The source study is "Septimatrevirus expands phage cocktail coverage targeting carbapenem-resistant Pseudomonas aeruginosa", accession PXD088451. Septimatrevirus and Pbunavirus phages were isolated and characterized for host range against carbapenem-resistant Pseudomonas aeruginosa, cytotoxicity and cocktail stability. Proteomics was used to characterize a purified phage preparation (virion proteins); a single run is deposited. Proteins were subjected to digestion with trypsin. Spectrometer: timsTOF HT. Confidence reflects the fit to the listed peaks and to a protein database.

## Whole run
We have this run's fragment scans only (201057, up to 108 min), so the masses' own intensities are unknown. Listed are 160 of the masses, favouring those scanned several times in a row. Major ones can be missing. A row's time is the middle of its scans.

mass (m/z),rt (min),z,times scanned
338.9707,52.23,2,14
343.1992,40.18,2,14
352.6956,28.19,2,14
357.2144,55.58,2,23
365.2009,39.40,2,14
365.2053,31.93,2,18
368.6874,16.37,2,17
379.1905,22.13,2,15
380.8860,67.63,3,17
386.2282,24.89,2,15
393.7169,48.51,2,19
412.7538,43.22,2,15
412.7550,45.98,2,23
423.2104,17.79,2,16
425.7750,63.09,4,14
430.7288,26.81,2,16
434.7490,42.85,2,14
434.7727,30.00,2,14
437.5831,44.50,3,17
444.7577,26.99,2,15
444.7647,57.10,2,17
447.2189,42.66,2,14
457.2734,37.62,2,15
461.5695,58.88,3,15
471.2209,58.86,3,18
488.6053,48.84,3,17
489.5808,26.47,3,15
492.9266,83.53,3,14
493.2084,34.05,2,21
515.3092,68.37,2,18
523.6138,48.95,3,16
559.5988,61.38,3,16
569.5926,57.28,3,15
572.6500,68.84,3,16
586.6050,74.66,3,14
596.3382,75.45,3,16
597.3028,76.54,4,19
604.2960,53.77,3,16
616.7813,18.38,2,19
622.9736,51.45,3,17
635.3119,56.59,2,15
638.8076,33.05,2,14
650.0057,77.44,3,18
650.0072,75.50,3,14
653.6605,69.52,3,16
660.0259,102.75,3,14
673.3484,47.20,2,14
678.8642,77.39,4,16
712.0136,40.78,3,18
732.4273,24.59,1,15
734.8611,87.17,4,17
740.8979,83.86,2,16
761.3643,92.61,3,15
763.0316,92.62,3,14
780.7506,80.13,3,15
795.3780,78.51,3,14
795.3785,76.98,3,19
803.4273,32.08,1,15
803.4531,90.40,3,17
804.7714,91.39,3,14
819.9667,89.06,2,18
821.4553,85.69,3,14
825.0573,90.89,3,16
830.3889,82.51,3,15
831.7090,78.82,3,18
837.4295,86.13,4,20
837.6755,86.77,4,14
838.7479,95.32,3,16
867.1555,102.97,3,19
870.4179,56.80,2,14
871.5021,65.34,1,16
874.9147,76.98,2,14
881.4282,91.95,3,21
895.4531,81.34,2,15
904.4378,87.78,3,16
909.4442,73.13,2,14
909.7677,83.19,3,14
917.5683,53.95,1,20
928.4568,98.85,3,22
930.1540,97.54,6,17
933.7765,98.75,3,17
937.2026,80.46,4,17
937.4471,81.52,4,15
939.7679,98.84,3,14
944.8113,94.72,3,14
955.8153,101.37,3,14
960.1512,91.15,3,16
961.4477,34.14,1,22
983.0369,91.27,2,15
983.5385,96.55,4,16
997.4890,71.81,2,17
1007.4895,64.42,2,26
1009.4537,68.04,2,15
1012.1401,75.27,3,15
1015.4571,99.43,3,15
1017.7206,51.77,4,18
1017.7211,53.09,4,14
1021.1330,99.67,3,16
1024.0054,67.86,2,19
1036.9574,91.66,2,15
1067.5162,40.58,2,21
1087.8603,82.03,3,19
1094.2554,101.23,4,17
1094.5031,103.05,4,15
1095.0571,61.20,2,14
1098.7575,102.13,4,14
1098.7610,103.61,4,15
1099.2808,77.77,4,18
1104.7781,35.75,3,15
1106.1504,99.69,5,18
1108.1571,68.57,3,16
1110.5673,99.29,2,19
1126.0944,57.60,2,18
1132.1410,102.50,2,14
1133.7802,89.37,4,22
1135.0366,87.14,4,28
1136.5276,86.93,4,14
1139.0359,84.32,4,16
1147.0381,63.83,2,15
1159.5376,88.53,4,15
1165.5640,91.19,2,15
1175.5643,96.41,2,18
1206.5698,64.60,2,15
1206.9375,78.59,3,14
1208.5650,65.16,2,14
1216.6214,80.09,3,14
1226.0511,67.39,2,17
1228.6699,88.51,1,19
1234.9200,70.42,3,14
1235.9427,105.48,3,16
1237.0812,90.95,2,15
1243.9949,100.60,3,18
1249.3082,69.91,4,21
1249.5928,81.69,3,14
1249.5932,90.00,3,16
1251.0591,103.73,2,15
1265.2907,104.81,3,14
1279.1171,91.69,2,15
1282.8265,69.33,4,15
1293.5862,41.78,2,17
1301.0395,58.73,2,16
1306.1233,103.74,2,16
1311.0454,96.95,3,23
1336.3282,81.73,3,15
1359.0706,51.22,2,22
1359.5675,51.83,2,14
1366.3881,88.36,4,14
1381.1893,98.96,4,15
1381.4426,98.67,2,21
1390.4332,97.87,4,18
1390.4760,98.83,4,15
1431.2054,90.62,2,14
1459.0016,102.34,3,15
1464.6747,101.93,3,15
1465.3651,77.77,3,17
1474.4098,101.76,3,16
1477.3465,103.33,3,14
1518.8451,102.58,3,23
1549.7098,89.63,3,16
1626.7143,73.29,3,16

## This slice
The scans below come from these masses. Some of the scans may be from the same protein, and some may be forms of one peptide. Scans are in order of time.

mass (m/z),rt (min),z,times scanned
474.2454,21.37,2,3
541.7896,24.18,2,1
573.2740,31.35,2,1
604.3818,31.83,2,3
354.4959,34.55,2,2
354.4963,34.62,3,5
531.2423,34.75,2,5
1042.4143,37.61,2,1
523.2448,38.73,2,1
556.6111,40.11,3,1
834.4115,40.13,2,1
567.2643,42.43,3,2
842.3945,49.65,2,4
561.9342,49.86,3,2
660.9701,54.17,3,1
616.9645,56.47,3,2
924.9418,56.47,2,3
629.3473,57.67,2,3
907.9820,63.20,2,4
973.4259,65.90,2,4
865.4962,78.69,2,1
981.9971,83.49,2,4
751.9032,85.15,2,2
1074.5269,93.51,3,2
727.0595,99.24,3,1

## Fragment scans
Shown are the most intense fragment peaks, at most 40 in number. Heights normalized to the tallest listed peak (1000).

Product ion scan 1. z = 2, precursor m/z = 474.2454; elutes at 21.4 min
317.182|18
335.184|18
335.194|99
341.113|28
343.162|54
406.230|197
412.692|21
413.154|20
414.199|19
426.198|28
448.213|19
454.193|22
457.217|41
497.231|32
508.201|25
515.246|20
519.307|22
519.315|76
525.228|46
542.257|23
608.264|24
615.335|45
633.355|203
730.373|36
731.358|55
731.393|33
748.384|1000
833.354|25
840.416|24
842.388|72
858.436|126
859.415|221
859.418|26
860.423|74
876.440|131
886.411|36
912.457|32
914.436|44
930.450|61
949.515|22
Best candidate: AQDNLATSK
Certainty: almost certain, 99%
Interpreted peaks:
317.182|18 [y6^2]
335.184|18 [unknown]
335.194|99 [y3]
341.113|28 [unknown]
343.162|54 [internal DNL]
406.230|197 [y4]
412.692|21 [unknown]
413.154|20 [unknown]
414.199|19 [internal DNLA]
426.198|28 [unknown]
448.213|19 [unknown]
454.193|22 [unknown]
457.217|41 [unknown]
497.231|32 [unknown]
508.201|25 [unknown]
515.246|20 [unknown]
519.307|22 [unknown]
519.315|76 [y5]
525.228|46 [b5-NH3]
542.257|23 [b5]
608.264|24 [unknown]
615.335|45 [unknown]
633.355|203 [y6]
730.373|36 [y7-H2O]
731.358|55 [y7-NH3]
731.393|33 [unknown]
748.384|1000 [y7]
833.354|25 [unknown]
840.416|24 [unknown]
842.388|72 [unknown]
858.436|126 [y8-H2O]
859.415|221 [y8-NH3]
859.418|26 [unknown]
860.423|74 [y8-NH3 13C]
876.440|131 [y8]
886.411|36 [unknown]
912.457|32 [unknown]
914.436|44 [unknown]
930.450|61 [unknown]
949.515|22 [unknown]

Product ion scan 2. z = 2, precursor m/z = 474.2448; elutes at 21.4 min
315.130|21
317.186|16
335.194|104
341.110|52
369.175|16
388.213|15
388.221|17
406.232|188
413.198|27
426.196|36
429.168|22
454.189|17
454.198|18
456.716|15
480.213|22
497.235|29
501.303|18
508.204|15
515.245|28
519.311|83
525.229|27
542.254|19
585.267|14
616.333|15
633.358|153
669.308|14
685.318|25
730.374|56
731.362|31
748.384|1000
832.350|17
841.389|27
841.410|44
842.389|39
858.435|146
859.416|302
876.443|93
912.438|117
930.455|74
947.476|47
The same precursor as scan 1 and at about the same time. Shared peaks include scan 1's b5, y3, y4, y5, y6, y6^2, y7 and y8.
Best candidate: AQDNLATSK
Certainty: almost certain, 99%
Interpreted peaks:
315.130|21 [b3]
317.186|16 [y6^2]
335.194|104 [y3]
341.110|52 [unknown]
369.175|16 [unknown]
388.213|15 [unknown]
388.221|17 [y4-H2O]
406.232|188 [y4]
413.198|27 [unknown]
426.196|36 [unknown]
429.168|22 [b4]
454.189|17 [unknown]
454.198|18 [unknown]
456.716|15 [unknown]
480.213|22 [unknown]
497.235|29 [unknown]
501.303|18 [y5-H2O]
508.204|15 [unknown]
515.245|28 [unknown]
519.311|83 [y5]
525.229|27 [b5-NH3]
542.254|19 [b5]
585.267|14 [unknown]
616.333|15 [y6-NH3]
633.358|153 [y6]
669.308|14 [unknown]
685.318|25 [unknown]
730.374|56 [y7-H2O]
731.362|31 [y7-NH3]
748.384|1000 [y7]
832.350|17 [unknown]
841.389|27 [unknown]
841.410|44 [unknown]
842.389|39 [unknown]
858.435|146 [y8-H2O]
859.416|302 [y8-NH3]
876.443|93 [y8]
912.438|117 [unknown]
930.455|74 [unknown]
947.476|47 [precursor]

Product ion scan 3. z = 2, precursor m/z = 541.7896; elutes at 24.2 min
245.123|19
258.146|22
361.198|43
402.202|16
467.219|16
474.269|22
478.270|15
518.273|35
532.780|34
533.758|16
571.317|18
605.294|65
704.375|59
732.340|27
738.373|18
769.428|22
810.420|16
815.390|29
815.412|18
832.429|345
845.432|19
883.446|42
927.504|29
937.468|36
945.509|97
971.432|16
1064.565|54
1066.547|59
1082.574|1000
Best candidate: HLQVSSNAAR
Certainty: almost certain, 99%
Interpreted peaks:
245.123|19 [unknown]
258.146|22 [unknown]
361.198|43 [b3-H2O]
402.202|16 [internal QVSS]
467.219|16 [unknown]
474.269|22 [unknown]
478.270|15 [b4]
518.273|35 [y5]
532.780|34 [precursor-H2O^2]
533.758|16 [unknown]
571.317|18 [unknown]
605.294|65 [y6]
704.375|59 [y7]
732.340|27 [unknown]
738.373|18 [unknown]
769.428|22 [unknown]
810.420|16 [unknown]
815.390|29 [y8-NH3]
815.412|18 [unknown]
832.429|345 [y8]
845.432|19 [unknown]
883.446|42 [unknown]
927.504|29 [y9-H2O]
937.468|36 [unknown]
945.509|97 [y9]
971.432|16 [unknown]
1064.565|54 [unknown]
1066.547|59 [unknown]
1082.574|1000 [precursor]

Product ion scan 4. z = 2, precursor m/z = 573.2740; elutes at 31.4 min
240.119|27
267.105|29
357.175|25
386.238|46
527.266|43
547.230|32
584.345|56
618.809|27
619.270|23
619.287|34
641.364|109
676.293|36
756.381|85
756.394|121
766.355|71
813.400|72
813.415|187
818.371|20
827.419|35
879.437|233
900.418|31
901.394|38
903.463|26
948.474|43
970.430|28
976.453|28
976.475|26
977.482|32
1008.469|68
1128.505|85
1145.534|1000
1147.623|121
Best candidate: HELFNESNR
Certainty: almost certain, 99%
Interpreted peaks:
240.119|27 [unknown]
267.105|29 [b2]
357.175|25 [unknown]
386.238|46 [unknown]
527.266|43 [b4]
547.230|32 [unknown]
584.345|56 [unknown]
618.809|27 [unknown]
619.270|23 [unknown]
619.287|34 [y5]
641.364|109 [unknown]
676.293|36 [unknown]
756.381|85 [unknown]
756.394|121 [unknown]
766.355|71 [y6]
813.400|72 [unknown]
813.415|187 [unknown]
818.371|20 [unknown]
827.419|35 [unknown]
879.437|233 [y7]
900.418|31 [unknown]
901.394|38 [unknown]
903.463|26 [unknown]
948.474|43 [unknown]
970.430|28 [unknown]
976.453|28 [unknown]
976.475|26 [unknown]
977.482|32 [unknown]
1008.469|68 [y8]
1128.505|85 [unknown]
1145.534|1000 [precursor]
1147.623|121 [unknown]

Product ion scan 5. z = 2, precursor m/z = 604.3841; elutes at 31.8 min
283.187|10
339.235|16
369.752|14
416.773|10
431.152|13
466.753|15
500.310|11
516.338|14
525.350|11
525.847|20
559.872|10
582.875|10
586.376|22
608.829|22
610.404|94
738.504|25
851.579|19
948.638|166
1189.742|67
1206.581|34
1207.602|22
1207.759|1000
Best candidate: ASTPLKPIKPR
Certainty: almost certain, 99%
Interpreted peaks:
283.187|10 [unknown]
339.235|16 [unknown]
369.752|14 [y6^2]
416.773|10 [unknown]
431.152|13 [unknown]
466.753|15 [unknown]
500.310|11 [unknown]
516.338|14 [y9-H2O^2]
525.350|11 [y9^2]
525.847|20 [unknown]
559.872|10 [unknown]
582.875|10 [unknown]
586.376|22 [unknown]
608.829|22 [unknown]
610.404|94 [y5]
738.504|25 [y6]
851.579|19 [y7]
948.638|166 [y8]
1189.742|67 [unknown]
1206.581|34 [unknown]
1207.602|22 [unknown]
1207.759|1000 [precursor]

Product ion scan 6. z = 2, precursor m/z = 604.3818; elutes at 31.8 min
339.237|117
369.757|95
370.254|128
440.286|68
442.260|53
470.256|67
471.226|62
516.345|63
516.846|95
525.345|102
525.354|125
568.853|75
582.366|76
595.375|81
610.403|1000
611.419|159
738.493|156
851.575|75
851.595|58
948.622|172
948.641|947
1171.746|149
Same precursor as scan 5 and at about the same time. Recurring here: that scan's y5, y6, y6^2, y7, y8 and y9^2.
Best candidate: ASTPLKPIKPR
Certainty: almost certain, 99%
Interpreted peaks:
339.237|117 [internal PLK]
369.757|95 [y6^2]
370.254|128 [unknown]
440.286|68 [internal TPLK]
442.260|53 [unknown]
470.256|67 [b5]
471.226|62 [unknown]
516.345|63 [y9-H2O^2]
516.846|95 [unknown]
525.345|102 [y9^2]
525.354|125 [unknown]
568.853|75 [y10^2]
582.366|76 [unknown]
595.375|81 [precursor-H2O^2]
610.403|1000 [y5]
611.419|159 [unknown]
738.493|156 [y6]
851.575|75 [y7]
851.595|58 [unknown]
948.622|172 [unknown]
948.641|947 [y8]
1171.746|149 [unknown]

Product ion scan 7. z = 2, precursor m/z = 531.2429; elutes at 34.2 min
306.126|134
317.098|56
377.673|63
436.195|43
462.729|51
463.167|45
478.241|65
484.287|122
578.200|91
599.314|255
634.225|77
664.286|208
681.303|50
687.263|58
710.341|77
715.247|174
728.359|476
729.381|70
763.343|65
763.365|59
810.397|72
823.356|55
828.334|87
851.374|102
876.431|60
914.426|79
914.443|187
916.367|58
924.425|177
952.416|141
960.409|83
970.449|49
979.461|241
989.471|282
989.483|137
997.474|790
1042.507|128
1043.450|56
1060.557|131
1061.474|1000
Best candidate: M[Oxidation]WEDHLSK
Certainty: almost certain, 99%
Interpreted peaks:
306.126|134 [a2]
317.098|56 [unknown]
377.673|63 [unknown]
436.195|43 [unknown]
462.729|51 [unknown]
463.167|45 [b3]
478.241|65 [unknown]
484.287|122 [y4]
578.200|91 [b4]
599.314|255 [y5]
634.225|77 [unknown]
664.286|208 [unknown]
681.303|50 [unknown]
687.263|58 [unknown]
710.341|77 [y6-H2O]
715.247|174 [b5]
728.359|476 [y6]
729.381|70 [unknown]
763.343|65 [unknown]
763.365|59 [unknown]
810.397|72 [unknown]
823.356|55 [unknown]
828.334|87 [b6]
851.374|102 [b7-CH4SO]
876.431|60 [unknown]
914.426|79 [unknown]
914.443|187 [y7]
916.367|58 [unknown]
924.425|177 [unknown]
952.416|141 [unknown]
960.409|83 [unknown]
970.449|49 [unknown]
979.461|241 [unknown]
989.471|282 [unknown]
989.483|137 [unknown]
997.474|790 [unknown]
1042.507|128 [unknown]
1043.450|56 [unknown]
1060.557|131 [unknown]
1061.474|1000 [precursor]

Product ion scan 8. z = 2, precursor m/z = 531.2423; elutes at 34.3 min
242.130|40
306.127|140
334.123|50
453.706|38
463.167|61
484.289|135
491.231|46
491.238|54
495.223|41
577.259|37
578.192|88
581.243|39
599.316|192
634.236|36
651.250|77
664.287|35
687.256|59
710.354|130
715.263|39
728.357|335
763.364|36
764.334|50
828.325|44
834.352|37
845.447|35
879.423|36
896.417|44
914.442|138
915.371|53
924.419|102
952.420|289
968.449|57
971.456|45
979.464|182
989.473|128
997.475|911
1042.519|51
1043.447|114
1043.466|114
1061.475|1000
The same precursor as scan 7 and at about the same time. Shared peaks include scan 7's b3, b4, y4, y5, y6 and y7.
Best candidate: M[Oxidation]WEDHLSK
Certainty: almost certain, 99%
Interpreted peaks:
242.130|40 [unknown]
306.127|140 [a2]
334.123|50 [b2]
453.706|38 [unknown]
463.167|61 [b3]
484.289|135 [y4]
491.231|46 [unknown]
491.238|54 [unknown]
495.223|41 [internal EDHL]
577.259|37 [unknown]
578.192|88 [b4]
581.243|39 [unknown]
599.316|192 [y5]
634.236|36 [unknown]
651.250|77 [b5-CH4SO]
664.287|35 [unknown]
687.256|59 [unknown]
710.354|130 [y6-H2O]
715.263|39 [unknown]
728.357|335 [y6]
763.364|36 [unknown]
764.334|50 [b6-CH4SO]
828.325|44 [unknown]
834.352|37 [unknown]
845.447|35 [unknown]
879.423|36 [unknown]
896.417|44 [y7-H2O]
914.442|138 [y7]
915.371|53 [b7]
924.419|102 [unknown]
952.420|289 [unknown]
968.449|57 [unknown]
971.456|45 [unknown]
979.464|182 [unknown]
989.473|128 [unknown]
997.475|911 [unknown]
1042.519|51 [unknown]
1043.447|114 [unknown]
1043.466|114 [unknown]
1061.475|1000 [precursor]

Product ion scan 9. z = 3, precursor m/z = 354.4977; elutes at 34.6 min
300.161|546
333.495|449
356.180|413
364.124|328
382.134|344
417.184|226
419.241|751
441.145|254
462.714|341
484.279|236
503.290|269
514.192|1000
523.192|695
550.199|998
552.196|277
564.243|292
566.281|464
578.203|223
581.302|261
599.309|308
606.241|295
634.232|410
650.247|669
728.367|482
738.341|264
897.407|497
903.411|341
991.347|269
The same neutral mass as scan 7, at another charge and at about the same time. The peaks in common include scan 7's b4, y4, y5 and y6.
Best candidate: M[Oxidation]WEDHLSK
Certainty: highly likely, 85%
Interpreted peaks:
300.161|546 [y5^2]
333.495|449 [unknown]
356.180|413 [unknown]
364.124|328 [internal EDH-H2O]
382.134|344 [internal EDH]
417.184|226 [unknown]
419.241|751 [unknown]
441.145|254 [unknown]
462.714|341 [unknown]
484.279|236 [y4]
503.290|269 [unknown]
514.192|1000 [b4-CH4SO]
523.192|695 [unknown]
550.199|998 [a4]
552.196|277 [unknown]
564.243|292 [unknown]
566.281|464 [unknown]
578.203|223 [b4]
581.302|261 [y5-H2O]
599.309|308 [y5]
606.241|295 [unknown]
634.232|410 [unknown]
650.247|669 [unknown]
728.367|482 [y6]
738.341|264 [unknown]
897.407|497 [y7-NH3]
903.411|341 [unknown]
991.347|269 [unknown]

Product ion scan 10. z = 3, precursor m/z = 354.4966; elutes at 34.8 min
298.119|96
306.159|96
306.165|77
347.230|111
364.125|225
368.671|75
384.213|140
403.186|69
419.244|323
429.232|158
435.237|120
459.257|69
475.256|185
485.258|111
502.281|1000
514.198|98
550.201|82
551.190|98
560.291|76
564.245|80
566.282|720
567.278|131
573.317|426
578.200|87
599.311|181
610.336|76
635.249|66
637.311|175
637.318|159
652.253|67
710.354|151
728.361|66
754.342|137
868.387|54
The same neutral mass as scan 8, in a different charge state and at about the same time. The peaks in common include scan 8's b4, y5 and y6.
Best candidate: M[Oxidation]WEDHLSK
Certainty: highly likely, 90%
Interpreted peaks:
298.119|96 [unknown]
306.159|96 [unknown]
306.165|77 [unknown]
347.230|111 [y3]
364.125|225 [unknown]
368.671|75 [unknown]
384.213|140 [unknown]
403.186|69 [unknown]
419.244|323 [unknown]
429.232|158 [unknown]
435.237|120 [unknown]
459.257|69 [unknown]
475.256|185 [unknown]
485.258|111 [unknown]
502.281|1000 [unknown]
514.198|98 [unknown]
550.201|82 [a4]
551.190|98 [unknown]
560.291|76 [unknown]
564.245|80 [unknown]
566.282|720 [unknown]
567.278|131 [unknown]
573.317|426 [unknown]
578.200|87 [b4]
599.311|181 [y5]
610.336|76 [unknown]
635.249|66 [unknown]
637.311|175 [unknown]
637.318|159 [unknown]
652.253|67 [unknown]
710.354|151 [y6-H2O]
728.361|66 [y6]
754.342|137 [unknown]
868.387|54 [unknown]

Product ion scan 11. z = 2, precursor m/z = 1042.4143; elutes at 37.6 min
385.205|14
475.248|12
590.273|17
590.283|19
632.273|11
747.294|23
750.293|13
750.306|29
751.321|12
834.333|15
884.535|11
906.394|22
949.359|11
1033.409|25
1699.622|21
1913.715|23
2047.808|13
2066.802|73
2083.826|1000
Best candidate: VADVC[Carbamidomethyl]SDSDNDGVC[Carbamidomethyl]DNVDK
Certainty: almost certain, 99%
Interpreted peaks:
385.205|14 [b4]
475.248|12 [y4]
590.273|17 [y5]
590.283|19 [unknown]
632.273|11 [b6]
747.294|23 [b7]
750.293|13 [unknown]
750.306|29 [y6]
751.321|12 [unknown]
834.333|15 [b8]
884.535|11 [unknown]
906.394|22 [y8]
949.359|11 [b9]
1033.409|25 [precursor-H2O^2]
1699.622|21 [y15]
1913.715|23 [y17]
2047.808|13 [unknown]
2066.802|73 [unknown]
2083.826|1000 [unknown]

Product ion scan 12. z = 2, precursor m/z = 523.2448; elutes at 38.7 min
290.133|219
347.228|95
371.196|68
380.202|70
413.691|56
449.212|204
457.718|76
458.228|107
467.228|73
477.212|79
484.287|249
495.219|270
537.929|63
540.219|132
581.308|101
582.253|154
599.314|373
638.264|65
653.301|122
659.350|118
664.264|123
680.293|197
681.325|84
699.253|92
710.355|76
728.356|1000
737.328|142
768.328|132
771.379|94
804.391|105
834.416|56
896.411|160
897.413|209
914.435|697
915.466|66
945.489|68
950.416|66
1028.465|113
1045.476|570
Relative to scan 10, the neutral mass is about 15.99 Da lighter. Shared peaks include scan 10's y3, y5 and y6.
Best candidate: MWEDHLSK
Certainty: almost certain, 99%
Interpreted peaks:
290.133|219 [a2]
347.228|95 [y3]
371.196|68 [unknown]
380.202|70 [unknown]
413.691|56 [unknown]
449.212|204 [y7-NH3^2]
457.718|76 [y7^2]
458.228|107 [unknown]
467.228|73 [unknown]
477.212|79 [unknown]
484.287|249 [y4]
495.219|270 [internal EDHL]
537.929|63 [unknown]
540.219|132 [unknown]
581.308|101 [y5-H2O]
582.253|154 [unknown]
599.314|373 [y5]
638.264|65 [unknown]
653.301|122 [unknown]
659.350|118 [unknown]
664.264|123 [unknown]
680.293|197 [unknown]
681.325|84 [unknown]
699.253|92 [b5]
710.355|76 [unknown]
728.356|1000 [y6]
737.328|142 [unknown]
768.328|132 [unknown]
771.379|94 [unknown]
804.391|105 [unknown]
834.416|56 [unknown]
896.411|160 [unknown]
897.413|209 [y7-NH3]
914.435|697 [y7]
915.466|66 [unknown]
945.489|68 [unknown]
950.416|66 [unknown]
1028.465|113 [unknown]
1045.476|570 [precursor]

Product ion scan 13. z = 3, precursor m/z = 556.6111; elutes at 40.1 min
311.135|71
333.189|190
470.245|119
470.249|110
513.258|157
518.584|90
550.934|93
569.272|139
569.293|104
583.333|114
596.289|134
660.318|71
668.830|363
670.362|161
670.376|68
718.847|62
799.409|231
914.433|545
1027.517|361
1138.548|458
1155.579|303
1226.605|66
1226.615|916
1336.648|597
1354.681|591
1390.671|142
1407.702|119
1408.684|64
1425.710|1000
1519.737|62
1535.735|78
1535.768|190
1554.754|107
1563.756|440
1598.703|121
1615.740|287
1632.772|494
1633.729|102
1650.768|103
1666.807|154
Best candidate: NQAQAQLDESLHGTR
Certainty: almost certain, 99%
Interpreted peaks:
311.135|71 [unknown]
333.189|190 [y3]
470.245|119 [unknown]
470.249|110 [y4]
513.258|157 [unknown]
518.584|90 [unknown]
550.934|93 [precursor-NH3^3]
569.272|139 [unknown]
569.293|104 [y10-H2O^2]
583.333|114 [y5]
596.289|134 [unknown]
660.318|71 [unknown]
668.830|363 [y12-H2O^2]
670.362|161 [y6]
670.376|68 [unknown]
718.847|62 [unknown]
799.409|231 [y7]
914.433|545 [y8]
1027.517|361 [y9]
1138.548|458 [y10-NH3]
1155.579|303 [y10]
1226.605|66 [unknown]
1226.615|916 [y11]
1336.648|597 [unknown]
1354.681|591 [y12]
1390.671|142 [unknown]
1407.702|119 [y13-H2O]
1408.684|64 [y13-NH3]
1425.710|1000 [y13]
1519.737|62 [unknown]
1535.735|78 [unknown]
1535.768|190 [y14-H2O]
1554.754|107 [unknown]
1563.756|440 [unknown]
1598.703|121 [unknown]
1615.740|287 [unknown]
1632.772|494 [unknown]
1633.729|102 [unknown]
1650.768|103 [unknown]
1666.807|154 [unknown]

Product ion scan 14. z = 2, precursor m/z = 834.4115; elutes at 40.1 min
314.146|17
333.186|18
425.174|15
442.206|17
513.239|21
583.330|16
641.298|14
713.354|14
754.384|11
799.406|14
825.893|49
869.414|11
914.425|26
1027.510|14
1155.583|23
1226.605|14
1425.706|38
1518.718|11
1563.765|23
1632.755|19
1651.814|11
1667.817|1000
Same neutral mass as scan 13, in a different charge state and at about the same time. Recurring here: that scan's y3, y5, y7, y8, y9, y10, y11 and y13.
Best candidate: NQAQAQLDESLHGTR
Certainty: almost certain, 99%
Interpreted peaks:
314.146|17 [b3]
333.186|18 [y3]
425.174|15 [b4-NH3]
442.206|17 [b4]
513.239|21 [b5]
583.330|16 [y5]
641.298|14 [b6]
713.354|14 [y13^2]
754.384|11 [b7]
799.406|14 [y7]
825.893|49 [precursor-NH3^2]
869.414|11 [b8]
914.425|26 [y8]
1027.510|14 [y9]
1155.583|23 [y10]
1226.605|14 [y11]
1425.706|38 [y13]
1518.718|11 [unknown]
1563.765|23 [unknown]
1632.755|19 [unknown]
1651.814|11 [unknown]
1667.817|1000 [precursor]

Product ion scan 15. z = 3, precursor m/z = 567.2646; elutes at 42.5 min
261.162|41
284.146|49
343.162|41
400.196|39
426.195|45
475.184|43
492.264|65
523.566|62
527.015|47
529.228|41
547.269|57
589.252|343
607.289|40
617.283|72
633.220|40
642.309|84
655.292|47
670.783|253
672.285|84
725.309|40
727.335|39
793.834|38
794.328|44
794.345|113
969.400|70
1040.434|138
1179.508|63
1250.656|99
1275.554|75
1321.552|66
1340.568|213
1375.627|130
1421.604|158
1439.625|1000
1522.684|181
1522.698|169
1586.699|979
Best candidate: LFVYHAM[Oxidation]SEDQTSR
Certainty: highly likely, 90%
Interpreted peaks:
261.162|41 [b2]
284.146|49 [unknown]
343.162|41 [unknown]
400.196|39 [unknown]
426.195|45 [unknown]
475.184|43 [unknown]
492.264|65 [unknown]
523.566|62 [unknown]
527.015|47 [unknown]
529.228|41 [unknown]
547.269|57 [internal FVYH]
589.252|343 [y10^2]
607.289|40 [unknown]
617.283|72 [unknown]
633.220|40 [unknown]
642.309|84 [unknown]
655.292|47 [unknown]
670.783|253 [y11^2]
672.285|84 [unknown]
725.309|40 [unknown]
727.335|39 [unknown]
793.834|38 [unknown]
794.328|44 [unknown]
794.345|113 [unknown]
969.400|70 [y8]
1040.434|138 [y9]
1179.508|63 [unknown]
1250.656|99 [unknown]
1275.554|75 [unknown]
1321.552|66 [unknown]
1340.568|213 [y11]
1375.627|130 [y12-CH4SO]
1421.604|158 [b12-NH3]
1439.625|1000 [y12]
1522.684|181 [unknown]
1522.698|169 [y13-CH4SO]
1586.699|979 [y13]

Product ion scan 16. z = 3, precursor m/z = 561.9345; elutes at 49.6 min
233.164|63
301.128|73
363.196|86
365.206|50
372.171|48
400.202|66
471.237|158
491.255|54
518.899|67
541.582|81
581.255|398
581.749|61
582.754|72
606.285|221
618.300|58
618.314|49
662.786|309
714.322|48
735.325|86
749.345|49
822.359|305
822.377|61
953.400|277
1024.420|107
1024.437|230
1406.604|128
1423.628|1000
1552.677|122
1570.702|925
Compared with scan 15, this peptide measures about 15.99 Da lighter. Moved by the same mass, divided by the ion's charge: scan 15's y8 to 953.400, y9 to 1024.437, y10^2 to 581.255, y11^2 to 662.786, y12 to 1423.628.
Best candidate: LFVYHAMSEDQTSR
Certainty: almost certain, 99%
Interpreted peaks:
233.164|63 [a2]
301.128|73 [internal YH]
363.196|86 [y3]
365.206|50 [unknown]
372.171|48 [unknown]
400.202|66 [unknown]
471.237|158 [internal VYHA]
491.255|54 [y4]
518.899|67 [unknown]
541.582|81 [unknown]
581.255|398 [y10^2]
581.749|61 [unknown]
582.754|72 [unknown]
606.285|221 [y5]
618.300|58 [unknown]
618.314|49 [unknown]
662.786|309 [y11^2]
714.322|48 [unknown]
735.325|86 [y6]
749.345|49 [unknown]
822.359|305 [y7]
822.377|61 [unknown]
953.400|277 [y8]
1024.420|107 [unknown]
1024.437|230 [y9]
1406.604|128 [y12-NH3]
1423.628|1000 [y12]
1552.677|122 [y13-H2O]
1570.702|925 [y13]

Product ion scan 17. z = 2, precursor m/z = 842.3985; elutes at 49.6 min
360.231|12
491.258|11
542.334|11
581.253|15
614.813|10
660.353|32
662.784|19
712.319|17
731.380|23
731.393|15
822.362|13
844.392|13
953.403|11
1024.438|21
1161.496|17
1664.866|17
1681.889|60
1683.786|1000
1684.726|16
Same neutral mass as scan 16, at another charge and at about the same time. Recurring here: that scan's y4, y7, y8, y9, y10^2 and y11^2.
Best candidate: LFVYHAMSEDQTSR
Certainty: highly likely, 90%
Interpreted peaks:
360.231|12 [b3]
491.258|11 [y4]
542.334|11 [unknown]
581.253|15 [y10^2]
614.813|10 [unknown]
660.353|32 [b5]
662.784|19 [y11^2]
712.319|17 [y12^2]
731.380|23 [unknown]
731.393|15 [b6]
822.362|13 [y7]
844.392|13 [unknown]
953.403|11 [y8]
1024.438|21 [y9]
1161.496|17 [y10]
1664.866|17 [unknown]
1681.889|60 [unknown]
1683.786|1000 [precursor]
1684.726|16 [unknown]

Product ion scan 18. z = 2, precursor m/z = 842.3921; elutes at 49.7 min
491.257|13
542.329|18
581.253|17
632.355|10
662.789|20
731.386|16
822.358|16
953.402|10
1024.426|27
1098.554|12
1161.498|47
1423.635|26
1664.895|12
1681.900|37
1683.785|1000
Same neutral mass as scan 16, at another charge and at about the same time. The peaks in common include scan 16's y4, y7, y8, y9, y10^2, y11^2 and y12.
Best candidate: LFVYHAMSEDQTSR
Certainty: almost certain, 99%
Interpreted peaks:
491.257|13 [y4]
542.329|18 [unknown]
581.253|17 [y10^2]
632.355|10 [unknown]
662.789|20 [y11^2]
731.386|16 [b6]
822.358|16 [y7]
953.402|10 [y8]
1024.426|27 [y9]
1098.554|12 [unknown]
1161.498|47 [y10]
1423.635|26 [y12]
1664.895|12 [unknown]
1681.900|37 [unknown]
1683.785|1000 [precursor]

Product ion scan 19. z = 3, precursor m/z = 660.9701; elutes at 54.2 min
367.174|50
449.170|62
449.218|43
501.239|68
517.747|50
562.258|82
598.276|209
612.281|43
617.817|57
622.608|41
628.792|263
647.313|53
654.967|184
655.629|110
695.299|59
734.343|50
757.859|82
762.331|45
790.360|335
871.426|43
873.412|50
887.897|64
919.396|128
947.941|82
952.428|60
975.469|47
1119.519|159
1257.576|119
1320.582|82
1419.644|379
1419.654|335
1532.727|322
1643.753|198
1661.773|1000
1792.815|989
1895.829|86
Best candidate: STMEIYHSLEGAEEEQK
Certainty: almost certain, 99%
Interpreted peaks:
367.174|50 [y6^2]
449.170|62 [b4]
449.218|43 [unknown]
501.239|68 [unknown]
517.747|50 [unknown]
562.258|82 [b5]
598.276|209 [y15^3]
612.281|43 [unknown]
617.817|57 [unknown]
622.608|41 [unknown]
628.792|263 [y11^2]
647.313|53 [unknown]
654.967|184 [precursor-H2O^3]
655.629|110 [unknown]
695.299|59 [unknown]
734.343|50 [unknown]
757.859|82 [y13-H2O^2]
762.331|45 [unknown]
790.360|335 [y7]
871.426|43 [unknown]
873.412|50 [unknown]
887.897|64 [y15-H2O^2]
919.396|128 [y8]
947.941|82 [unknown]
952.428|60 [unknown]
975.469|47 [unknown]
1119.519|159 [y10]
1257.576|119 [unknown]
1320.582|82 [unknown]
1419.644|379 [y12]
1419.654|335 [unknown]
1532.727|322 [y13]
1643.753|198 [y14-H2O]
1661.773|1000 [y14]
1792.815|989 [y15]
1895.829|86 [unknown]

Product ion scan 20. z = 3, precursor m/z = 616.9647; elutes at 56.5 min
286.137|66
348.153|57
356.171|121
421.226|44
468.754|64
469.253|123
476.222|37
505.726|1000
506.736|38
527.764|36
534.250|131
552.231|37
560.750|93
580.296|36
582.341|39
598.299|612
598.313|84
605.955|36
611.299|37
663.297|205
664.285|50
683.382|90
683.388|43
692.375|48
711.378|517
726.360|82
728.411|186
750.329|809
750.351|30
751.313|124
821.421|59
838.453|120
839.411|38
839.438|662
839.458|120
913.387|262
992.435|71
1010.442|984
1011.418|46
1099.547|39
Best candidate: FHAIELQPYSEEETR
Certainty: almost certain, 99%
Interpreted peaks:
286.137|66 [unknown]
348.153|57 [internal PYS]
356.171|121 [b3]
421.226|44 [unknown]
468.754|64 [b8^2]
469.253|123 [b4]
476.222|37 [unknown]
505.726|1000 [y8^2]
506.736|38 [unknown]
527.764|36 [unknown]
534.250|131 [y4]
552.231|37 [unknown]
560.750|93 [y9-H2O^2]
580.296|36 [b5-H2O]
582.341|39 [unknown]
598.299|612 [b5]
598.313|84 [unknown]
605.955|36 [unknown]
611.299|37 [precursor-NH3^3]
663.297|205 [y5]
664.285|50 [unknown]
683.382|90 [unknown]
683.388|43 [a6]
692.375|48 [unknown]
711.378|517 [b6]
726.360|82 [unknown]
728.411|186 [unknown]
750.329|809 [y6]
750.351|30 [unknown]
751.313|124 [unknown]
821.421|59 [b7-H2O]
838.453|120 [unknown]
839.411|38 [unknown]
839.438|662 [b7]
839.458|120 [unknown]
913.387|262 [y7]
992.435|71 [y8-H2O]
1010.442|984 [y8]
1011.418|46 [unknown]
1099.547|39 [b9]

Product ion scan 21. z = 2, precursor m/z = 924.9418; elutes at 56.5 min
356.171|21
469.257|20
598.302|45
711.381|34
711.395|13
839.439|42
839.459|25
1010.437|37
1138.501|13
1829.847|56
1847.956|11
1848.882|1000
Same neutral mass as scan 20, at another charge and at about the same time. The peaks in common include scan 20's b3, b4, b5, b6, b7 and y8.
Best candidate: FHAIELQPYSEEETR
Certainty: highly likely, 90%
Interpreted peaks:
356.171|21 [b3]
469.257|20 [b4]
598.302|45 [b5]
711.381|34 [b6]
711.395|13 [unknown]
839.439|42 [b7]
839.459|25 [unknown]
1010.437|37 [y8]
1138.501|13 [y9]
1829.847|56 [unknown]
1847.956|11 [unknown]
1848.882|1000 [precursor]

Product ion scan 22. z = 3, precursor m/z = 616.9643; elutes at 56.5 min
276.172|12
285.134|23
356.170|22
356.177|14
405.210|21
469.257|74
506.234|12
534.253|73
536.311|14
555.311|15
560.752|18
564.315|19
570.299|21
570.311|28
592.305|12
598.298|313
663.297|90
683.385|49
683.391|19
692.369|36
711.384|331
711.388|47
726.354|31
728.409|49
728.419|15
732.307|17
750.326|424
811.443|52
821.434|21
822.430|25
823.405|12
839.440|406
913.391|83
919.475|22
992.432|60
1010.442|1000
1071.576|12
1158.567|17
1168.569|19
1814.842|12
The same precursor as scan 20 and at about the same time. Shared peaks include that scan's b5, b6, b7, y4, y5, y6, y7 and y8.
Best candidate: FHAIELQPYSEEETR
Certainty: almost certain, 99%
Interpreted peaks:
276.172|12 [unknown]
285.134|23 [b2]
356.170|22 [b3]
356.177|14 [unknown]
405.210|21 [y3]
469.257|74 [b4]
506.234|12 [unknown]
534.253|73 [y4]
536.311|14 [unknown]
555.311|15 [unknown]
560.752|18 [y9-H2O^2]
564.315|19 [unknown]
570.299|21 [unknown]
570.311|28 [unknown]
592.305|12 [unknown]
598.298|313 [b5]
663.297|90 [y5]
683.385|49 [a6]
683.391|19 [unknown]
692.369|36 [unknown]
711.384|331 [b6]
711.388|47 [unknown]
726.354|31 [unknown]
728.409|49 [unknown]
728.419|15 [unknown]
732.307|17 [unknown]
750.326|424 [y6]
811.443|52 [a7]
821.434|21 [b7-H2O]
822.430|25 [unknown]
823.405|12 [unknown]
839.440|406 [b7]
913.391|83 [y7]
919.475|22 [b8-NH3]
992.432|60 [y8-H2O]
1010.442|1000 [y8]
1071.576|12 [unknown]
1158.567|17 [unknown]
1168.569|19 [b10-H2O]
1814.842|12 [unknown]

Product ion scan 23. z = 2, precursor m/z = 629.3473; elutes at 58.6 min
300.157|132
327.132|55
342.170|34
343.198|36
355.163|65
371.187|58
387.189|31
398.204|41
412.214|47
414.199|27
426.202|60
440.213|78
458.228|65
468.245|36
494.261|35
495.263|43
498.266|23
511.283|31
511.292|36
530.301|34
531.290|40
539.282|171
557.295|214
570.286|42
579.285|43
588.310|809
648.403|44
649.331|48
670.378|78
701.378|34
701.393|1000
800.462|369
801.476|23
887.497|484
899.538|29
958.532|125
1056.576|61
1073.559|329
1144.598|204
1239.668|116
Best candidate: IADASVIGNLER
Certainty: almost certain, 99%
Interpreted peaks:
300.157|132 [b3]
327.132|55 [unknown]
342.170|34 [unknown]
343.198|36 [unknown]
355.163|65 [unknown]
371.187|58 [unknown]
387.189|31 [unknown]
398.204|41 [unknown]
412.214|47 [unknown]
414.199|27 [internal GNLE]
426.202|60 [unknown]
440.213|78 [b5-H2O]
458.228|65 [b5]
468.245|36 [unknown]
494.261|35 [unknown]
495.263|43 [unknown]
498.266|23 [unknown]
511.283|31 [unknown]
511.292|36 [unknown]
530.301|34 [unknown]
531.290|40 [y4]
539.282|171 [b6-H2O]
557.295|214 [b6]
570.286|42 [unknown]
579.285|43 [unknown]
588.310|809 [y5]
648.403|44 [unknown]
649.331|48 [unknown]
670.378|78 [b7]
701.378|34 [unknown]
701.393|1000 [y6]
800.462|369 [y7]
801.476|23 [unknown]
887.497|484 [y8]
899.538|29 [unknown]
958.532|125 [y9]
1056.576|61 [unknown]
1073.559|329 [y10]
1144.598|204 [y11]
1239.668|116 [unknown]

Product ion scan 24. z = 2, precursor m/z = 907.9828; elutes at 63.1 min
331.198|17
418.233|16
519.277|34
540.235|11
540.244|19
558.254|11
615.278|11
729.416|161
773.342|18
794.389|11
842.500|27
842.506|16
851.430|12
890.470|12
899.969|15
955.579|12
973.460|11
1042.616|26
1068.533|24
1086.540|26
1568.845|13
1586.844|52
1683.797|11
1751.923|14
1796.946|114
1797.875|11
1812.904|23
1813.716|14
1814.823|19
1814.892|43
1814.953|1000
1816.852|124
Best candidate: LDGGGGTGGTSILPITSPSK
Certainty: almost certain, 99%
Interpreted peaks:
331.198|17 [y3]
418.233|16 [y4]
519.277|34 [y5]
540.235|11 [unknown]
540.244|19 [b7-H2O]
558.254|11 [b7]
615.278|11 [b8]
729.416|161 [y7]
773.342|18 [b10]
794.389|11 [unknown]
842.500|27 [y8]
842.506|16 [unknown]
851.430|12 [y19^2]
890.470|12 [unknown]
899.969|15 [unknown]
955.579|12 [y9]
973.460|11 [b12]
1042.616|26 [y10]
1068.533|24 [b13-H2O]
1086.540|26 [b13]
1568.845|13 [y18-H2O]
1586.844|52 [y18]
1683.797|11 [unknown]
1751.923|14 [unknown]
1796.946|114 [unknown]
1797.875|11 [unknown]
1812.904|23 [unknown]
1813.716|14 [unknown]
1814.823|19 [unknown]
1814.892|43 [unknown]
1814.953|1000 [precursor]
1816.852|124 [unknown]

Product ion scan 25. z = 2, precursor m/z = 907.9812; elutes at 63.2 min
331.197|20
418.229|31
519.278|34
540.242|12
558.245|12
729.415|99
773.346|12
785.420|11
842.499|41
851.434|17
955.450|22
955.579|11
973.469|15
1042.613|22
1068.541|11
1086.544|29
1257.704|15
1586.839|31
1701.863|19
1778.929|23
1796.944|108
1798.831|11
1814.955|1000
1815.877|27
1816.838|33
Same precursor as scan 24 and at about the same time. Recurring here: scan 24's y4, y5, y7, y8, y9, y10, y18 and y19^2.
Best candidate: LDGGGGTGGTSILPITSPSK
Certainty: almost certain, 99%
Interpreted peaks:
331.197|20 [y3]
418.229|31 [y4]
519.278|34 [y5]
540.242|12 [b7-H2O]
558.245|12 [b7]
729.415|99 [y7]
773.346|12 [b10]
785.420|11 [unknown]
842.499|41 [y8]
851.434|17 [y19^2]
955.450|22 [b12-H2O]
955.579|11 [y9]
973.469|15 [unknown]
1042.613|22 [y10]
1068.541|11 [b13-H2O]
1086.544|29 [b13]
1257.704|15 [y13]
1586.839|31 [y18]
1701.863|19 [y19]
1778.929|23 [unknown]
1796.944|108 [unknown]
1798.831|11 [unknown]
1814.955|1000 [precursor]
1815.877|27 [unknown]
1816.838|33 [unknown]

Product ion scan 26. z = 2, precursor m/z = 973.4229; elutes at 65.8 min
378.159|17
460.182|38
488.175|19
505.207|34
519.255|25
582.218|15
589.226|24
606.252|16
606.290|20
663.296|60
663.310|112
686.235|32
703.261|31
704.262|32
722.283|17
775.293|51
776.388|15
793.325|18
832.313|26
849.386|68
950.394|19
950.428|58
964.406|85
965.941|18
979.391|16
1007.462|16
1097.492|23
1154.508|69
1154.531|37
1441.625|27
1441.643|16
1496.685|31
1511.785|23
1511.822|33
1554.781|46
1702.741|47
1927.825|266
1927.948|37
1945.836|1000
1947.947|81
Best candidate: QDNFTDAGFTWGSDQTR
Certainty: almost certain, 99%
Interpreted peaks:
378.159|17 [unknown]
460.182|38 [unknown]
488.175|19 [b4-NH3]
505.207|34 [b4]
519.255|25 [y4]
582.218|15 [unknown]
589.226|24 [b5-NH3]
606.252|16 [b5]
606.290|20 [y5]
663.296|60 [unknown]
663.310|112 [y6]
686.235|32 [unknown]
703.261|31 [b6-H2O]
704.262|32 [b6-NH3]
722.283|17 [unknown]
775.293|51 [b7-NH3]
776.388|15 [unknown]
793.325|18 [unknown]
832.313|26 [b8-NH3]
849.386|68 [y7]
950.394|19 [unknown]
950.428|58 [y8]
964.406|85 [precursor-H2O^2]
965.941|18 [unknown]
979.391|16 [b9-NH3]
1007.462|16 [unknown]
1097.492|23 [y9]
1154.508|69 [unknown]
1154.531|37 [y10]
1441.625|27 [unknown]
1441.643|16 [y13]
1496.685|31 [unknown]
1511.785|23 [unknown]
1511.822|33 [unknown]
1554.781|46 [unknown]
1702.741|47 [y15]
1927.825|266 [unknown]
1927.948|37 [unknown]
1945.836|1000 [precursor]
1947.947|81 [unknown]

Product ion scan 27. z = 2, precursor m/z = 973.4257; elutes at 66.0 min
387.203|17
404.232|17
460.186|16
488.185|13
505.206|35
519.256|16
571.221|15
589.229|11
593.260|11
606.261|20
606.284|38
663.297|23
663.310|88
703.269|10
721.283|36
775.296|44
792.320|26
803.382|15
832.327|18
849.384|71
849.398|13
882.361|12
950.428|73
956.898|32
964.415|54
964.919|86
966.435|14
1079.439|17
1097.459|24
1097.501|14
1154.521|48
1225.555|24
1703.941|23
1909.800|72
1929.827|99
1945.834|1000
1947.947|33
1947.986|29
The same precursor as scan 26 and at about the same time. Recurring here: that scan's b5, y4, y5, y6, y7, y8, y9 and y10.
Best candidate: QDNFTDAGFTWGSDQTR
Certainty: almost certain, 99%
Interpreted peaks:
387.203|17 [y3-NH3]
404.232|17 [y3]
460.186|16 [unknown]
488.185|13 [b4-NH3]
505.206|35 [b4]
519.256|16 [y4]
571.221|15 [unknown]
589.229|11 [b5-NH3]
593.260|11 [unknown]
606.261|20 [b5]
606.284|38 [y5]
663.297|23 [unknown]
663.310|88 [y6]
703.269|10 [b6-H2O]
721.283|36 [b6]
775.296|44 [b7-NH3]
792.320|26 [b7]
803.382|15 [unknown]
832.327|18 [b8-NH3]
849.384|71 [y7]
849.398|13 [unknown]
882.361|12 [unknown]
950.428|73 [y8]
956.898|32 [unknown]
964.415|54 [precursor-H2O^2]
964.919|86 [precursor-NH3^2]
966.435|14 [unknown]
1079.439|17 [b10-H2O]
1097.459|24 [b10]
1097.501|14 [y9]
1154.521|48 [y10]
1225.555|24 [y11]
1703.941|23 [unknown]
1909.800|72 [unknown]
1929.827|99 [unknown]
1945.834|1000 [precursor]
1947.947|33 [unknown]
1947.986|29 [unknown]

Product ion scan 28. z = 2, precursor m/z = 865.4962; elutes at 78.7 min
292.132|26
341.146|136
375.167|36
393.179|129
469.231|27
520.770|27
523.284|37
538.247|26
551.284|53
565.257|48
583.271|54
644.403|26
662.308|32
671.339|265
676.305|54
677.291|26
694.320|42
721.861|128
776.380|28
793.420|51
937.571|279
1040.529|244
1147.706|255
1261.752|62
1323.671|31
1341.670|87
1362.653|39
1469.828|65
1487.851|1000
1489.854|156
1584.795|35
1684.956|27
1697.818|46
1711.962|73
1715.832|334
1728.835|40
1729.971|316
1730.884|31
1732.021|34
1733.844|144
Best candidate: ELPENPLPPVISVTPK
Certainty: highly likely, 90%
Interpreted peaks:
292.132|26 [unknown]
341.146|136 [internal PEN]
375.167|36 [unknown]
393.179|129 [unknown]
469.231|27 [b4]
520.770|27 [unknown]
523.284|37 [unknown]
538.247|26 [unknown]
551.284|53 [internal PENPL]
565.257|48 [b5-H2O]
583.271|54 [b5]
644.403|26 [y6]
662.308|32 [b6-H2O]
671.339|265 [unknown]
676.305|54 [unknown]
677.291|26 [unknown]
694.320|42 [unknown]
721.861|128 [unknown]
776.380|28 [b7-NH3]
793.420|51 [b7]
937.571|279 [y9]
1040.529|244 [unknown]
1147.706|255 [y11]
1261.752|62 [y12]
1323.671|31 [unknown]
1341.670|87 [unknown]
1362.653|39 [unknown]
1469.828|65 [y14-H2O]
1487.851|1000 [y14]
1489.854|156 [unknown]
1584.795|35 [unknown]
1684.956|27 [unknown]
1697.818|46 [unknown]
1711.962|73 [unknown]
1715.832|334 [unknown]
1728.835|40 [unknown]
1729.971|316 [precursor]
1730.884|31 [unknown]
1732.021|34 [unknown]
1733.844|144 [unknown]

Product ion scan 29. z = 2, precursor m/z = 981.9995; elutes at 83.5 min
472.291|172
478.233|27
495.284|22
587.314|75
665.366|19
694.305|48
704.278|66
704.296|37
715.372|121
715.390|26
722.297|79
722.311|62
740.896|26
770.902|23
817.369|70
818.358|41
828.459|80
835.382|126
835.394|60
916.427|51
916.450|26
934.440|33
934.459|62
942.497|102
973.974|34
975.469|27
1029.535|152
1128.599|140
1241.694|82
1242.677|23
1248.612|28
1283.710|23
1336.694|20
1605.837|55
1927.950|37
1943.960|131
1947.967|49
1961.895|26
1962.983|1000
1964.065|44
Best candidate: EDLSNYIVSNIQDPLSR
Certainty: almost certain, 99%
Interpreted peaks:
472.291|172 [y4]
478.233|27 [internal LSNY]
495.284|22 [unknown]
587.314|75 [y5]
665.366|19 [unknown]
694.305|48 [a6]
704.278|66 [unknown]
704.296|37 [b6-H2O]
715.372|121 [y6]
715.390|26 [unknown]
722.297|79 [b6]
722.311|62 [unknown]
740.896|26 [unknown]
770.902|23 [unknown]
817.369|70 [b7-H2O]
818.358|41 [b7-NH3]
828.459|80 [y7]
835.382|126 [b7]
835.394|60 [unknown]
916.427|51 [unknown]
916.450|26 [b8-H2O]
934.440|33 [unknown]
934.459|62 [b8]
942.497|102 [y8]
973.974|34 [unknown]
975.469|27 [unknown]
1029.535|152 [y9]
1128.599|140 [y10]
1241.694|82 [y11]
1242.677|23 [unknown]
1248.612|28 [b11]
1283.710|23 [unknown]
1336.694|20 [unknown]
1605.837|55 [y14]
1927.950|37 [unknown]
1943.960|131 [unknown]
1947.967|49 [unknown]
1961.895|26 [unknown]
1962.983|1000 [precursor]
1964.065|44 [unknown]

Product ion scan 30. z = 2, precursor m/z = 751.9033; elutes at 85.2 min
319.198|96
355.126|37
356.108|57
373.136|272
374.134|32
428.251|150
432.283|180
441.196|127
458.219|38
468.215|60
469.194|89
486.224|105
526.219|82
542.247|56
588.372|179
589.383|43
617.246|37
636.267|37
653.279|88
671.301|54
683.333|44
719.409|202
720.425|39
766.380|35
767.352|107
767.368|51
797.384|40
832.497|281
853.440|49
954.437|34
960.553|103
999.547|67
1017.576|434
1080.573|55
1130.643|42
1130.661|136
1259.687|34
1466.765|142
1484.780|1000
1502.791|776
Best candidate: QDEIGQLMGVLATK
Certainty: almost certain, 99%
Interpreted peaks:
319.198|96 [y3]
355.126|37 [b3-H2O]
356.108|57 [b3-NH3]
373.136|272 [b3]
374.134|32 [unknown]
428.251|150 [unknown]
432.283|180 [y4]
441.196|127 [unknown]
458.219|38 [unknown]
468.215|60 [unknown]
469.194|89 [b4-NH3]
486.224|105 [b4]
526.219|82 [b5-NH3]
542.247|56 [unknown]
588.372|179 [y6]
589.383|43 [unknown]
617.246|37 [unknown]
636.267|37 [unknown]
653.279|88 [unknown]
671.301|54 [b6]
683.333|44 [unknown]
719.409|202 [y7]
720.425|39 [unknown]
766.380|35 [b7-H2O]
767.352|107 [b7-NH3]
767.368|51 [unknown]
797.384|40 [unknown]
832.497|281 [y8]
853.440|49 [unknown]
954.437|34 [b9-H2O]
960.553|103 [y9]
999.547|67 [unknown]
1017.576|434 [y10]
1080.573|55 [unknown]
1130.643|42 [unknown]
1130.661|136 [y11]
1259.687|34 [unknown]
1466.765|142 [unknown]
1484.780|1000 [unknown]
1502.791|776 [precursor]

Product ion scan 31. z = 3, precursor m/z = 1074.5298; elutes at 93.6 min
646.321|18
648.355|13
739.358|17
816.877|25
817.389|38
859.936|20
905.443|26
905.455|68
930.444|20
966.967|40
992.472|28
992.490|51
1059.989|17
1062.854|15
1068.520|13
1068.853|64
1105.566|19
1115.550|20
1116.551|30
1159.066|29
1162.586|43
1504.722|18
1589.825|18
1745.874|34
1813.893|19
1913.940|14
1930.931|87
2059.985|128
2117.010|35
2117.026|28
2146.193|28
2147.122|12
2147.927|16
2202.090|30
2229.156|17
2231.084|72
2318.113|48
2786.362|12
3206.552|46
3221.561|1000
Best candidate: LEYFEAHPELFQQLNAEGLSPEQAFWK
Certainty: highly likely, 90%
Interpreted peaks:
646.321|18 [y11^2]
648.355|13 [unknown]
739.358|17 [unknown]
816.877|25 [b13^2]
817.389|38 [unknown]
859.936|20 [unknown]
905.443|26 [unknown]
905.455|68 [y7]
930.444|20 [b15^2]
966.967|40 [unknown]
992.472|28 [unknown]
992.490|51 [y8]
1059.989|17 [unknown]
1062.854|15 [unknown]
1068.520|13 [precursor-H2O^3]
1068.853|64 [precursor-NH3^3]
1105.566|19 [y9]
1115.550|20 [b19^2]
1116.551|30 [unknown]
1159.066|29 [b20^2]
1162.586|43 [y10]
1504.722|18 [b12]
1589.825|18 [y14]
1745.874|34 [b14]
1813.893|19 [unknown]
1913.940|14 [b16-NH3]
1930.931|87 [b16]
2059.985|128 [b17]
2117.010|35 [b18]
2117.026|28 [unknown]
2146.193|28 [unknown]
2147.122|12 [unknown]
2147.927|16 [unknown]
2202.090|30 [unknown]
2229.156|17 [unknown]
2231.084|72 [unknown]
2318.113|48 [unknown]
2786.362|12 [unknown]
3206.552|46 [unknown]
3221.561|1000 [precursor]

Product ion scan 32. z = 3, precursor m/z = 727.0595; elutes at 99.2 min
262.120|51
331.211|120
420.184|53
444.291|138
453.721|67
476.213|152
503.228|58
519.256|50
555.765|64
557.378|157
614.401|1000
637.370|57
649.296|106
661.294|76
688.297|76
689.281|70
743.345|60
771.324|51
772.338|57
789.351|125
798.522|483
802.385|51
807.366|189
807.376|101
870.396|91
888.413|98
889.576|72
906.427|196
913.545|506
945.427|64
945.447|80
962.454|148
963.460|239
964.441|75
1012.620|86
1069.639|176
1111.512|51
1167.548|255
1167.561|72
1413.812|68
Best candidate: QSGFTQGTVGFGVDALGLLGVR
Certainty: almost certain, 99%
Interpreted peaks:
262.120|51 [internal GFG]
331.211|120 [y3]
420.184|53 [b4]
444.291|138 [y4]
453.721|67 [unknown]
476.213|152 [unknown]
503.228|58 [b5-H2O]
519.256|50 [unknown]
555.765|64 [unknown]
557.378|157 [y5]
614.401|1000 [y6]
637.370|57 [y13^2]
649.296|106 [b6]
661.294|76 [unknown]
688.297|76 [unknown]
689.281|70 [unknown]
743.345|60 [unknown]
771.324|51 [unknown]
772.338|57 [unknown]
789.351|125 [b8-H2O]
798.522|483 [y8]
802.385|51 [unknown]
807.366|189 [b8]
807.376|101 [unknown]
870.396|91 [unknown]
888.413|98 [unknown]
889.576|72 [unknown]
906.427|196 [b9]
913.545|506 [y9]
945.427|64 [unknown]
945.447|80 [b10-H2O]
962.454|148 [unknown]
963.460|239 [b10]
964.441|75 [unknown]
1012.620|86 [y10]
1069.639|176 [y11]
1111.512|51 [unknown]
1167.548|255 [b12]
1167.561|72 [unknown]
1413.812|68 [unknown]

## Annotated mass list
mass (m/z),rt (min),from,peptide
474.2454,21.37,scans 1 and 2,AQDNLATSK
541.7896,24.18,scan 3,HLQVSSNAAR
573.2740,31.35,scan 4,HELFNESNR
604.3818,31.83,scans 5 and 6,ASTPLKPIKPR
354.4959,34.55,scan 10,M[Oxidation]WEDHLSK
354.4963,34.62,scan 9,M[Oxidation]WEDHLSK
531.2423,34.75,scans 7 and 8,M[Oxidation]WEDHLSK
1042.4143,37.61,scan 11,VADVC[Carbamidomethyl]SDSDNDGVC[Carbamidomethyl]DNVDK
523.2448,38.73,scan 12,MWEDHLSK
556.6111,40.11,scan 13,NQAQAQLDESLHGTR
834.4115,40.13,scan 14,NQAQAQLDESLHGTR
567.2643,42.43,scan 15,LFVYHAM[Oxidation]SEDQTSR
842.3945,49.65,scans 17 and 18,LFVYHAMSEDQTSR
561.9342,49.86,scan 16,LFVYHAMSEDQTSR
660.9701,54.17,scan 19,STMEIYHSLEGAEEEQK
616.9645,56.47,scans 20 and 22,FHAIELQPYSEEETR
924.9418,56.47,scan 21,FHAIELQPYSEEETR
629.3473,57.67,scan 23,IADASVIGNLER
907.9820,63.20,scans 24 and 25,LDGGGGTGGTSILPITSPSK
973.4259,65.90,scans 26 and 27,QDNFTDAGFTWGSDQTR
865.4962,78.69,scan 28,ELPENPLPPVISVTPK
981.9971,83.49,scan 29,EDLSNYIVSNIQDPLSR
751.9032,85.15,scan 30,QDEIGQLMGVLATK
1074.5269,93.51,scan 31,LEYFEAHPELFQQLNAEGLSPEQAFWK
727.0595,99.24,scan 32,QSGFTQGTVGFGVDALGLLGVR